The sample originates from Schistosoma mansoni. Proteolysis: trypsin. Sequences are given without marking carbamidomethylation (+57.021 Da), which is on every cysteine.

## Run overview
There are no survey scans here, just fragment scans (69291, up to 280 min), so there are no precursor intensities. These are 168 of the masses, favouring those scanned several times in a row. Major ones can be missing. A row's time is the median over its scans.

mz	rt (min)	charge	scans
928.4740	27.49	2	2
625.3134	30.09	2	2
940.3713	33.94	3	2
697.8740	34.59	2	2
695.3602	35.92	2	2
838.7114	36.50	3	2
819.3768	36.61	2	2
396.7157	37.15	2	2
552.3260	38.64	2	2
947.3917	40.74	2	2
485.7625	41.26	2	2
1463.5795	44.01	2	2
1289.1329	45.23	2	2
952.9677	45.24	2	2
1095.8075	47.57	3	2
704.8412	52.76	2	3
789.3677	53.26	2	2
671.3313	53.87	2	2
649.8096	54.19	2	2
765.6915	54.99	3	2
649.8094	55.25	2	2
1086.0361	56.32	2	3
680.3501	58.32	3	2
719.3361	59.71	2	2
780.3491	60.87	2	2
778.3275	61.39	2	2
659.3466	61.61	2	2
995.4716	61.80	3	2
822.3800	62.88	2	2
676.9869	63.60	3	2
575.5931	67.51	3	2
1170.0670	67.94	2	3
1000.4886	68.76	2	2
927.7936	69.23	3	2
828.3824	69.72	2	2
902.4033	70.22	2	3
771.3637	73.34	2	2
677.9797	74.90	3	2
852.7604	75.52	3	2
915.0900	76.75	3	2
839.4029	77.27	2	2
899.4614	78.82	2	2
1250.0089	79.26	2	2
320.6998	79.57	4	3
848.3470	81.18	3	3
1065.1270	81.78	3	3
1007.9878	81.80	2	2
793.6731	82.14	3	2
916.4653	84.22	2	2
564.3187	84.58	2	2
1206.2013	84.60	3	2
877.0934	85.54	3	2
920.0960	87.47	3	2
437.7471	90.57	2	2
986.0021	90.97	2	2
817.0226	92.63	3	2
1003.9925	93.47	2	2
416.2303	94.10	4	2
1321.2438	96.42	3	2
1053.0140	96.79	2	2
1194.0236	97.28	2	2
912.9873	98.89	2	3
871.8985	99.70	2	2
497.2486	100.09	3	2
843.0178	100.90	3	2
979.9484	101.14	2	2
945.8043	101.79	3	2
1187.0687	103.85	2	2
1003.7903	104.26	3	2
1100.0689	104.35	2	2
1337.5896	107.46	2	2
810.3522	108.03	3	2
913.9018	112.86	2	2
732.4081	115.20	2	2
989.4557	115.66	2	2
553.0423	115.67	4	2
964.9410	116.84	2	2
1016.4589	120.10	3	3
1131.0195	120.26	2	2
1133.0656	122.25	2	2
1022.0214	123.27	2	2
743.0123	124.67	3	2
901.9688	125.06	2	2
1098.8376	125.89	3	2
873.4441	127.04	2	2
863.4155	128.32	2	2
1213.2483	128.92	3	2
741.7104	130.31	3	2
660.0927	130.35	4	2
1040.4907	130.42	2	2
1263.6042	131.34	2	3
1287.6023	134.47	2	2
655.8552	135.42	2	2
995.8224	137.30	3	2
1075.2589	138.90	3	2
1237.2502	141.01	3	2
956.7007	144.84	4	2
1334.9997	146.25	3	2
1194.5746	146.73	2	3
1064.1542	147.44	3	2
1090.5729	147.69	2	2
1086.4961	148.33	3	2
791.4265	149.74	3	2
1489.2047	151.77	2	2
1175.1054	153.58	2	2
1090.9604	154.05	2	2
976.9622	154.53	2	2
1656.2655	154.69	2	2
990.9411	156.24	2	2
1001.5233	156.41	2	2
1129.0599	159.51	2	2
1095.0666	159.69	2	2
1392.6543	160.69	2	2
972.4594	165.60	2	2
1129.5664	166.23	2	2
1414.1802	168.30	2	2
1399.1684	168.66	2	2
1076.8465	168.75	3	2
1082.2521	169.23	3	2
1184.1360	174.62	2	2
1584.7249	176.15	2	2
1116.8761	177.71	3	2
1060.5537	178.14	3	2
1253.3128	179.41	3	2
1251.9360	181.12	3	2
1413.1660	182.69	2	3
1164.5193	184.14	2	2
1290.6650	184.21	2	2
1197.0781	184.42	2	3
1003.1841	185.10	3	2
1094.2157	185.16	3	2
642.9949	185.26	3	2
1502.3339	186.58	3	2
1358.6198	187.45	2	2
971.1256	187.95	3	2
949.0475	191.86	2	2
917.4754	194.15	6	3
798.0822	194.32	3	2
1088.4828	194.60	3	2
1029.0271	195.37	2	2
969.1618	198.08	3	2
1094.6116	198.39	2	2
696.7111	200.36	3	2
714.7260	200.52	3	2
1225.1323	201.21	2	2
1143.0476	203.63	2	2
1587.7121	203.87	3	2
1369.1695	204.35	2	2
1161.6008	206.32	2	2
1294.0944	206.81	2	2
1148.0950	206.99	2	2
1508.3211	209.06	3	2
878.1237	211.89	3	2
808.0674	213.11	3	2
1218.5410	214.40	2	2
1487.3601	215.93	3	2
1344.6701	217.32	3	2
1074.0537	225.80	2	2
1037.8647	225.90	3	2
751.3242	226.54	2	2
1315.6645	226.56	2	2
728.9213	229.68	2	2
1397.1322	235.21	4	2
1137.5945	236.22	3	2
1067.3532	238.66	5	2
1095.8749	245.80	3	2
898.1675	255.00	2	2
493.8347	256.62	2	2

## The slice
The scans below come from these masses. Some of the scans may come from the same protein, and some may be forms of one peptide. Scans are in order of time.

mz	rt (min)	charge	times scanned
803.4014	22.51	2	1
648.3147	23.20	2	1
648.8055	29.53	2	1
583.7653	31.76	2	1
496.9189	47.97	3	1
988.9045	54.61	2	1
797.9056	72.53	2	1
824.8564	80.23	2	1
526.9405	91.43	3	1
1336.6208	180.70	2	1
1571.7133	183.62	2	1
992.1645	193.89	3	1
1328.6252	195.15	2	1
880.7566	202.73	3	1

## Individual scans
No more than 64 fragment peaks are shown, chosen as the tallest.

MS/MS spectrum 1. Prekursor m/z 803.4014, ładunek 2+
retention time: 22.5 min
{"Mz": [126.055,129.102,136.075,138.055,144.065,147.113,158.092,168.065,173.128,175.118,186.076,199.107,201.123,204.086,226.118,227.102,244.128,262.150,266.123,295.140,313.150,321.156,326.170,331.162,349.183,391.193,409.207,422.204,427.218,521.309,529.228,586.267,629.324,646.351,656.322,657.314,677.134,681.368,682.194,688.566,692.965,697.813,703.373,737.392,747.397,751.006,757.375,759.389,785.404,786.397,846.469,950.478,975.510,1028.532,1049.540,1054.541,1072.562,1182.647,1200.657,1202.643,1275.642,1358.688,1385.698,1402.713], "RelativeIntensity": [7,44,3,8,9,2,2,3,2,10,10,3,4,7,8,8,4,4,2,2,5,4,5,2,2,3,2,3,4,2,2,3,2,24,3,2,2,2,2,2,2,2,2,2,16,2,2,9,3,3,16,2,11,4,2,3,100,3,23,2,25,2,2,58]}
Candidate peptides:
* TAASGRSQSRLSNN[+0.9840]R - unlikely
* TAASGRSQSRLSN[+0.9840]NR - unlikely
* TAASGRSQ[+0.9840]SRLSNNR - unlikely
Positional isomers that this scan does not fully resolve.
Assigned peaks under the best match: [(1275.642, "y11"), (975.510, "y8"), (175.118, "y1"), (759.389, "b8"), (226.118, "b3-H2O"), (313.150, "b4-H2O"), (244.128, "b3"), (629.324, "y11-H2O++"), (158.092, "y1-NH3"), (1202.643, "b12"), (331.162, "b4")]

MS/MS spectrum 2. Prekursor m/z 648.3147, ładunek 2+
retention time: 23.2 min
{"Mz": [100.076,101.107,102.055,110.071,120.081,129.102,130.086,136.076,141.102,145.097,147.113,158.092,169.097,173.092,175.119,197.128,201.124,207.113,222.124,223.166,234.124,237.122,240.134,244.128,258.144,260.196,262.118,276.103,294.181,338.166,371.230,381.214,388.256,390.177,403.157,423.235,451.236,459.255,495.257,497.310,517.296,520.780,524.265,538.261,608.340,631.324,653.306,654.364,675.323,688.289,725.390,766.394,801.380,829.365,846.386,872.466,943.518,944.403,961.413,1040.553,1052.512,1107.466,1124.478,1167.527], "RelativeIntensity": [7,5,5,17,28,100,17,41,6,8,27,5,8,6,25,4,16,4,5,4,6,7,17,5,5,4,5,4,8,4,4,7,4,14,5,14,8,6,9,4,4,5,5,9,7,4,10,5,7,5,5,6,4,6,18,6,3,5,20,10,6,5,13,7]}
Candidate peptides:
* KDSNNELNSFK - confident
Assigned peaks: [(129.102, "y1-H2O"), (120.081, "Imm-F"), (147.113, "y1"), (130.086, "y1-NH3"), (495.257, "y4"), (294.181, "y2"), (381.214, "y3"), (608.340, "y5"), (1167.527, "y10"), (1052.512, "y9"), (102.055, "Imm-E"), (101.107, "a1"), (244.128, "b2"), (688.289, "b6"), (801.380, "b7")]

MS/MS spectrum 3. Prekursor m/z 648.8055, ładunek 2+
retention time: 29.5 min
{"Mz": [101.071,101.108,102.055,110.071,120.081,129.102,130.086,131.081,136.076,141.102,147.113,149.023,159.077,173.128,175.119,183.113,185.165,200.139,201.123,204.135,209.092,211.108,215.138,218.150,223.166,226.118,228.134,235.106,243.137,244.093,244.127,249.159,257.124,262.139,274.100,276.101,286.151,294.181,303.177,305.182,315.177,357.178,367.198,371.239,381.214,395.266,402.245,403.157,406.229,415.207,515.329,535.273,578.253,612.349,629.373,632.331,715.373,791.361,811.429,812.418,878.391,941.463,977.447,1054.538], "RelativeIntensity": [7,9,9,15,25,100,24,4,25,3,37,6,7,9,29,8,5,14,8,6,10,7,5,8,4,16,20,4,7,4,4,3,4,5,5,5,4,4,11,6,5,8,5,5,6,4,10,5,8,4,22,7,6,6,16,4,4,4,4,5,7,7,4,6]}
Candidate peptides:
* KDSNNELN[+0.9840]SFK - unlikely
* KDSN[+0.9840]NELNSFK - unlikely
* KDSNN[+0.9840]ELNSFK - unlikely
Positional isomers that this scan does not fully resolve.
Assigned peaks under the best match: [(129.102, "y1-H2O"), (147.113, "y1"), (120.081, "Imm-F"), (130.086, "y1-NH3"), (226.118, "b2-H2O"), (101.108, "a1"), (102.055, "Imm-E"), (381.214, "y3"), (294.181, "y2"), (244.127, "b2")]

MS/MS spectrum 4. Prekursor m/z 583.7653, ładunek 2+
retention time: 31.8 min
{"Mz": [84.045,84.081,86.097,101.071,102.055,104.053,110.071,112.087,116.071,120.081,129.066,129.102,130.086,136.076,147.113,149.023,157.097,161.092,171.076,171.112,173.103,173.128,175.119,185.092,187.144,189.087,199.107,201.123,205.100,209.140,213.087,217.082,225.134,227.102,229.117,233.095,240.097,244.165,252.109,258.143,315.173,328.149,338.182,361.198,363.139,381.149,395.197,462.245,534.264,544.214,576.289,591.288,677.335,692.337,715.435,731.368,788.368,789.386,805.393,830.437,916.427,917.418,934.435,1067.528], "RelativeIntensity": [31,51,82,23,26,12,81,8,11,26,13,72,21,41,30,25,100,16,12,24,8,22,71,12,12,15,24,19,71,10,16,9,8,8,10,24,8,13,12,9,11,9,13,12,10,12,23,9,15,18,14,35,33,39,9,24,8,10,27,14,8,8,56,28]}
Candidate peptides:
* TMEQTNTWR - confident
Assigned peaks: [(205.100, "a2"), (175.119, "y1"), (934.435, "y7"), (677.335, "y5"), (84.045, "Imm-E-H2O"), (805.393, "y6"), (102.055, "Imm-E"), (233.095, "b2"), (101.071, "Imm-Q"), (576.289, "y4"), (104.053, "Imm-M"), (361.198, "y2"), (462.245, "y3"), (788.368, "y6-NH3"), (112.087, "Imm-R-NH3"), (916.427, "y7-H2O"), (917.418, "y7-NH3")]

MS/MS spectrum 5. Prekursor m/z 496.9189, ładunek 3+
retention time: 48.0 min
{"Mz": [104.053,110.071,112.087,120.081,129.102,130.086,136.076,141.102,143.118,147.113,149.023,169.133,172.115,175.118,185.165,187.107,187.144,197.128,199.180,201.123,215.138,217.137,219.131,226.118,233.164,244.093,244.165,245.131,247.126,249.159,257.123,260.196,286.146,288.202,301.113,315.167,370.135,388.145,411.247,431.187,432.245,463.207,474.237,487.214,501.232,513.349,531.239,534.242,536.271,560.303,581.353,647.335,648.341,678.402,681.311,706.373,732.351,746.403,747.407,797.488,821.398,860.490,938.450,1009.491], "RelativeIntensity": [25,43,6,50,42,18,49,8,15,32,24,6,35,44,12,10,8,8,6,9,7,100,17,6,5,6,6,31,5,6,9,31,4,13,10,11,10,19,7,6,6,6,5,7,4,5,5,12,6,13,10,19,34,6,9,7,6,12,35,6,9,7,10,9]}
Candidate peptides:
* ITGAHAGSIFACQR - confident
Assigned peaks: [(120.081, "Imm-F"), (175.118, "y1"), (110.071, "Imm-H"), (534.242, "y4"), (938.450, "y8"), (1009.491, "y9"), (681.311, "y5"), (197.128, "b2-H2O"), (187.144, "a2"), (215.138, "b2"), (244.165, "a3"), (463.207, "y3"), (112.087, "Imm-R-NH3")]
Probably mixed in: MLVSGAGDIK (2+, m/z 495.77): y1 147.113, b2 245.131, y2 260.196, y4 432.245, y6 560.303, y7 647.335, y8 746.403

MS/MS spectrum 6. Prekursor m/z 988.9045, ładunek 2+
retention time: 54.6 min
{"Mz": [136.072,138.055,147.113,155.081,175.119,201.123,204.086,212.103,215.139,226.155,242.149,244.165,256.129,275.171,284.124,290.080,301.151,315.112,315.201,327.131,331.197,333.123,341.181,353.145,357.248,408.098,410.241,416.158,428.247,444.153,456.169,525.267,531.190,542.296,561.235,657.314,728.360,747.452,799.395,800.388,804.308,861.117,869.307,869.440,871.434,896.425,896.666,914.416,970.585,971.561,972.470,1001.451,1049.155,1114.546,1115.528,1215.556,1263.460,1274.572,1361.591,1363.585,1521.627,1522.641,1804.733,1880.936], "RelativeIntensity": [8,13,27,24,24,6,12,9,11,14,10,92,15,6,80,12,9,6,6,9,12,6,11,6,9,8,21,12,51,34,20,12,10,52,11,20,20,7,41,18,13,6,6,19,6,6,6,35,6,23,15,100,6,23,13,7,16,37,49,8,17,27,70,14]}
Candidate peptides:
* GDPGECSCLSDAADNPSPK - confident
Assigned peaks: [(1001.451, "y10"), (244.165, "y2"), (284.124, "int(PGE)"), (1804.733, "y17"), (542.296, "y5"), (428.247, "y4"), (1361.591, "y13"), (799.395, "y8"), (1274.572, "y12"), (914.416, "y9"), (444.153, "int(PGEC)"), (1522.641, "y14 M+1"), (147.113, "y1"), (155.081, "int(PG)"), (1114.546, "y11"), (410.241, "y4-H2O"), (728.360, "y7"), (657.314, "y6"), (456.169, "b5"), (1521.627, "y14"), (226.155, "y2-H2O"), (290.080, "int(EC)"), (525.267, "y5-NH3"), (331.197, "y3"), (327.131, "b4"), (212.103, "int(NP)"), (408.098, "int(CSC)"), (201.123, "int(LS)"), (896.425, "y9-H2O")]

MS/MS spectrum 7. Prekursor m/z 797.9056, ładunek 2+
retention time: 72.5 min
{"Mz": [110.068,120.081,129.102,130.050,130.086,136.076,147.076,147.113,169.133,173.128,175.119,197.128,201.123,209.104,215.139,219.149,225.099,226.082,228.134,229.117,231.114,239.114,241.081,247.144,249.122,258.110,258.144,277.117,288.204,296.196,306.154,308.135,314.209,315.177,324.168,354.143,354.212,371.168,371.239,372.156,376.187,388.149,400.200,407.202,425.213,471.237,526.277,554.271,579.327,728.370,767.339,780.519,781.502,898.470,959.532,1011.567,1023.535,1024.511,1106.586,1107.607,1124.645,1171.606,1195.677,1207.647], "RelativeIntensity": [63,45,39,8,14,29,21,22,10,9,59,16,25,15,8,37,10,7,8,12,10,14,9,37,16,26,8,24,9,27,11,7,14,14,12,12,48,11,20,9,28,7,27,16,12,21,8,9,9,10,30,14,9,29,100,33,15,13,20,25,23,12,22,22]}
Candidate peptides:
* VSHTFPVGTM[+15.9949]AYIR - probable
Assigned peaks: [(959.532, "y9-CH4SO"), (175.119, "y1"), (120.081, "Imm-F"), (136.076, "Imm-Y"), (1207.647, "y11-CH4SO"), (407.202, "b4-H2O"), (1023.535, "y9"), (324.168, "b3"), (425.213, "b4"), (306.154, "b3-H2O"), (554.271, "b5-H2O"), (288.204, "y2")]

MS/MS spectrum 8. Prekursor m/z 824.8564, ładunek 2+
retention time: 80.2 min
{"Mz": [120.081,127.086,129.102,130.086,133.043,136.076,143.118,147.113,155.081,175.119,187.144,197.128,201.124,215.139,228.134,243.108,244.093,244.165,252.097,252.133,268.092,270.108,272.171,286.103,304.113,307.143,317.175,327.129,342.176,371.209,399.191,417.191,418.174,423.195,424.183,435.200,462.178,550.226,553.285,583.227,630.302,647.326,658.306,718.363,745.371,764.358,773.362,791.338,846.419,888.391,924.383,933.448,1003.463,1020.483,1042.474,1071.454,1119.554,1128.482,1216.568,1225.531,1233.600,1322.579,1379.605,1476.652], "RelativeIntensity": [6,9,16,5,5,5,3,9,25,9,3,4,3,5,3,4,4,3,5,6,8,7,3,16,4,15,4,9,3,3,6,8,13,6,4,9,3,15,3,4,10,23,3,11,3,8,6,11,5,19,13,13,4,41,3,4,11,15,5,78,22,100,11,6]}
Candidate peptides:
* GDPGPPGFCTIDQCK - confident
Assigned peaks: [(1322.579, "y11"), (1225.531, "y10"), (155.081, "int(PG)"), (129.102, "y1-H2O"), (307.143, "y2"), (550.226, "y4"), (1128.482, "y9"), (418.174, "y3-NH3"), (924.383, "y7"), (1379.605, "y12"), (127.086, "int(PG-CO)"), (435.200, "y3"), (147.113, "y1"), (327.129, "b4"), (417.191, "y3-H2O"), (764.358, "y6"), (270.108, "b3"), (252.133, "int(PGP)"), (120.081, "Imm-F"), (1476.652, "y13"), (130.086, "y1-NH3"), (215.139, "int(TI)"), (252.097, "b3-H2O"), (133.043, "Imm-C(cam)"), (1071.454, "y8"), (197.128, "int(TI-H2O)"), (424.183, "b5"), (244.093, "int(DQ)"), (187.144, "int(TI-CO)"), (462.178, "int(PGFC)")]
Probably mixed in: DSTINVSSQAPFNNR (2+, m/z 825.40): y1 175.119, b3 304.113, y5 647.326, y6 718.363, y7 846.419, y8 933.448, b10 1003.463, y9 1020.483, y10 1119.554, y11 1233.600

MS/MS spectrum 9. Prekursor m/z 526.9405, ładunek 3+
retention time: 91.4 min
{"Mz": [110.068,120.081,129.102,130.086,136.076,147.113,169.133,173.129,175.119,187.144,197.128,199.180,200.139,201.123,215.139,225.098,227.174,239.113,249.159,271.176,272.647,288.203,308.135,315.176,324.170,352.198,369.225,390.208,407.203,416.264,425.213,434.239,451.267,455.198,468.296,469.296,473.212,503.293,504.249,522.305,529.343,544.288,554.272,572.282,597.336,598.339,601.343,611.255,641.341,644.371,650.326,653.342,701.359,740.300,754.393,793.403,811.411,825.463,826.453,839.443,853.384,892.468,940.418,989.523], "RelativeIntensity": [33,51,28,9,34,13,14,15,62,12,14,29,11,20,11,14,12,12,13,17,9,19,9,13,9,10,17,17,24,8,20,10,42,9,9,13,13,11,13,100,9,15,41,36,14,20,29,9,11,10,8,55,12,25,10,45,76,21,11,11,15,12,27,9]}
Relative to scan 7, this peptide measures about 16.00 Da lighter. Recurring here: scan 7's b3, b4, y1 and y2.
Candidate peptides:
* VSHTFPVGTMAYIR - confident
Assigned peaks: [(522.305, "y4"), (811.411, "y7"), (175.119, "y1"), (653.342, "y5"), (120.081, "Imm-F"), (793.403, "y7-H2O"), (451.267, "y3"), (554.272, "b5-H2O"), (572.282, "b5"), (136.076, "Imm-Y"), (407.203, "b4-H2O"), (425.213, "b4"), (288.203, "y2"), (271.176, "y2-NH3"), (544.288, "a5"), (197.128, "int(PV)"), (225.098, "int(SH)"), (169.133, "int(PV-CO)"), (473.212, "int(SHTF)"), (892.468, "y8-H2O"), (239.113, "int(HT)"), (434.239, "y3-NH3"), (754.393, "y6"), (324.170, "b3"), (989.523, "y9-H2O")]

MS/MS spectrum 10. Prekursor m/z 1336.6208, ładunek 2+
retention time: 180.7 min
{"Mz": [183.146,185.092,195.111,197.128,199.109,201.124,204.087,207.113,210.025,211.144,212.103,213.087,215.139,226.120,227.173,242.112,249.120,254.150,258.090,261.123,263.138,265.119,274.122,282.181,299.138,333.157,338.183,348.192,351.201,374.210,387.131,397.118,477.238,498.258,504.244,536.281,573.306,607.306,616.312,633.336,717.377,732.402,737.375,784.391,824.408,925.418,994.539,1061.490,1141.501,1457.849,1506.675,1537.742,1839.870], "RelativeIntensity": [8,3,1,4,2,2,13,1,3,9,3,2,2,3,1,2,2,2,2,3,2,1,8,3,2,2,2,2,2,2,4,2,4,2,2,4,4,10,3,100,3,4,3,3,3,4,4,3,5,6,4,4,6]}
Candidate peptides:
* AFYPLLSTDM[+15.9949]FNM[+15.9949]DYVVPPTYR - possible
Assigned peaks: [(633.336, "y5"), (211.144, "int(PL)"), (994.539, "y8"), (197.128, "int(VP)"), (732.402, "y6"), (536.281, "y4"), (477.238, "int(DYVV)"), (616.312, "y5-NH3"), (261.123, "int(YP)"), (201.124, "int(LS)"), (338.183, "y2"), (263.138, "int(YV)"), (374.210, "int(YPL)"), (199.109, "int(PT)"), (265.119, "int(TY)"), (227.173, "int(LL)")]

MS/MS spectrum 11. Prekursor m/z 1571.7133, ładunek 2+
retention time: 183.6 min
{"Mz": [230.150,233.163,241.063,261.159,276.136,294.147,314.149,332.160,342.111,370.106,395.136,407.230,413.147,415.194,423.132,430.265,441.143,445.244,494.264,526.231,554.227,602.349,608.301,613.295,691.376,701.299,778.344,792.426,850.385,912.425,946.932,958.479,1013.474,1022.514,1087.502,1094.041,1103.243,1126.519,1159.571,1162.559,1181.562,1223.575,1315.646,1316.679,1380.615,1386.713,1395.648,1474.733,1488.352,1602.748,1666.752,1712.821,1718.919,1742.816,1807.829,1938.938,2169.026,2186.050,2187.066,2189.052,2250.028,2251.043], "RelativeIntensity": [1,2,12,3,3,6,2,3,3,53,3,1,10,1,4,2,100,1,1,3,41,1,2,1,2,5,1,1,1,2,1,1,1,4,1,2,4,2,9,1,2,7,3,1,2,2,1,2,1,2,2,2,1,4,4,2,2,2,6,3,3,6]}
Candidate peptides: unknown

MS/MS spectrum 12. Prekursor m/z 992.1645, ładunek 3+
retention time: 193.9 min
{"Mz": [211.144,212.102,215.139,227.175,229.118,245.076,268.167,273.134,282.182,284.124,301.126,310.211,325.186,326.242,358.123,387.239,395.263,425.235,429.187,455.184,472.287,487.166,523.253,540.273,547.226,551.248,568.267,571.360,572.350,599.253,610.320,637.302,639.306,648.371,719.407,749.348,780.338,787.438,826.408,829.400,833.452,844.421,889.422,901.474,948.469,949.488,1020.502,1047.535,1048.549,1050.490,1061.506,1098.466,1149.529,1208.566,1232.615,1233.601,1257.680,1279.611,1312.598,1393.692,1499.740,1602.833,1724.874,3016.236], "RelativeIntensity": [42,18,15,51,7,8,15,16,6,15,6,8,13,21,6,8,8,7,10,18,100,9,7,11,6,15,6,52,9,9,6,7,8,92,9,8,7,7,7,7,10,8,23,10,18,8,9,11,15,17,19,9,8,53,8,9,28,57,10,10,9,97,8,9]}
Candidate peptides:
* NWQSTYPGENGLAVSLPIVDNAPGLFSK - probable
Assigned peaks: [(648.371, "y6"), (1257.680, "y12"), (948.469, "y9"), (273.134, "a2"), (1047.535, "y10"), (429.187, "b3"), (833.452, "y8"), (719.407, "y7"), (599.253, "b5-H2O"), (780.338, "b6"), (301.126, "b2")]

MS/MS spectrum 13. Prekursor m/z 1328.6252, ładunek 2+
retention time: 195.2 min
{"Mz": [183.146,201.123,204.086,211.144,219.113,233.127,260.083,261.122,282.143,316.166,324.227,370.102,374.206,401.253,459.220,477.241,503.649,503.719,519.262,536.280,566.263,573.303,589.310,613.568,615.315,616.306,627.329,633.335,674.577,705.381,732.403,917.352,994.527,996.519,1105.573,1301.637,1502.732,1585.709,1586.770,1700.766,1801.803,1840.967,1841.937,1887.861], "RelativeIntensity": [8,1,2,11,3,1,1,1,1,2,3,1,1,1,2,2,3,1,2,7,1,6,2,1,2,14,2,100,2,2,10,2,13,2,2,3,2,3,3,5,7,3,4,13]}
Candidate peptides:
* AFYPLLSTDM[+15.9949]FNMDYVVPPTYR - possible
* AFYPLLSTDMFNM[+15.9949]DYVVPPTYR - unlikely
Positional isomers that this scan does not fully resolve.
Assigned peaks under the best match: [(633.335, "y5"), (616.306, "y5-NH3"), (1887.861, "y16-CH4SO"), (994.527, "y8"), (211.144, "int(PL)"), (732.403, "y6"), (536.280, "y4"), (324.227, "int(PLL)"), (219.113, "b2"), (519.262, "y4-NH3"), (459.220, "int(PPTY)"), (615.315, "y5-H2O"), (627.329, "int(PLLSTD)"), (374.206, "int(YPL)"), (233.127, "int(YP-CO)"), (201.123, "int(LS)"), (261.122, "int(YP)")]

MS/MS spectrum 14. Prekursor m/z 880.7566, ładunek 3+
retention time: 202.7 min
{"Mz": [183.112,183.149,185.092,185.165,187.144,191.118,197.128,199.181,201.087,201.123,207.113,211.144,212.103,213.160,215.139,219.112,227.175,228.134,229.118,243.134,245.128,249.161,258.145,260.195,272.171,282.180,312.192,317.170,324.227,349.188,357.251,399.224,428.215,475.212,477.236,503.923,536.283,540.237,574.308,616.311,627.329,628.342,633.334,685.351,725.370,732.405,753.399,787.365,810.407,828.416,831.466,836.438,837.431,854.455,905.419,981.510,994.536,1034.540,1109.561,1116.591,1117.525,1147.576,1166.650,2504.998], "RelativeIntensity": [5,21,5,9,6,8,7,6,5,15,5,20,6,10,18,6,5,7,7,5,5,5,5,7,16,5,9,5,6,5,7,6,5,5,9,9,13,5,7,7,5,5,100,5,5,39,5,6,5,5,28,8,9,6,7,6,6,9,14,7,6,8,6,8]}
Candidate peptides:
* AFYPLLSTDMFNMDYVVPPTYR - probable
Assigned peaks: [(633.334, "y5"), (732.405, "y6"), (831.466, "y7"), (1109.561, "y9"), (536.283, "y4"), (477.236, "int(DYVV)"), (191.118, "a2"), (616.311, "y5-NH3"), (574.308, "b5-H2O"), (994.536, "y8"), (324.227, "int(PLL)"), (219.112, "b2"), (317.170, "y5++"), (627.329, "int(PLLSTD)")]

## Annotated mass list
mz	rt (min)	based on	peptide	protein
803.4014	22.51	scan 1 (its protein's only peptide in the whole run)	TAASGRSQSRLSNN[+0.9840]R (only a guess)	Putative mixed-lineage leukemia protein, mll (A0A3Q0KNP3), if the peptide is right (rests on one peptide)
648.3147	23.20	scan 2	KDSNNELNSFK	Endostatin domain-containing protein (A0A3Q0KKZ7)
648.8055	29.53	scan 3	KDSNNELN[+0.9840]SFK (only a guess)	Endostatin domain-containing protein (A0A3Q0KKZ7), if the peptide is right
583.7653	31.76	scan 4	TMEQTNTWR	Endostatin domain-containing protein (A0A3Q0KKZ7)
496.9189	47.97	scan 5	ITGAHAGSIFACQR	Endostatin domain-containing protein (A0A3Q0KKZ7)
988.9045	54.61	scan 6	GDPGECSCLSDAADNPSPK	Endostatin domain-containing protein (A0A3Q0KKZ7)
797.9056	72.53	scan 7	VSHTFPVGTM[+15.9949]AYIR	Endostatin domain-containing protein (A0A3Q0KKZ7)
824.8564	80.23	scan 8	GDPGPPGFCTIDQCK	Endostatin domain-containing protein (A0A3Q0KKZ7)
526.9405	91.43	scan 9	VSHTFPVGTMAYIR	Endostatin domain-containing protein (A0A3Q0KKZ7)
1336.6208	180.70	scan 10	AFYPLLSTDM[+15.9949]FNM[+15.9949]DYVVPPTYR (uncertain)	Endostatin domain-containing protein (A0A3Q0KKZ7), if the peptide is right
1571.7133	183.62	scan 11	unknown	-
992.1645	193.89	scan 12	NWQSTYPGENGLAVSLPIVDNAPGLFSK	Endostatin domain-containing protein (A0A3Q0KKZ7)
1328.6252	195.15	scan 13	AFYPLLSTDM[+15.9949]FNMDYVVPPTYR (only a guess)	Endostatin domain-containing protein (A0A3Q0KKZ7), if the peptide is right
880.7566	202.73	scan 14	AFYPLLSTDMFNMDYVVPPTYR	Endostatin domain-containing protein (A0A3Q0KKZ7)

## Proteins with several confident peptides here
- Scans 2, 4, 5, 6, 7, 8, 9, 12 and 14: 8 peptides of Endostatin domain-containing protein (A0A3Q0KKZ7). These scans cover residues 301-315, 371-400, 430-443, 452-460, 516-529, 539-560 and 631-658 of its 682 residues. Scans 3, 10 and 13 may belong here too.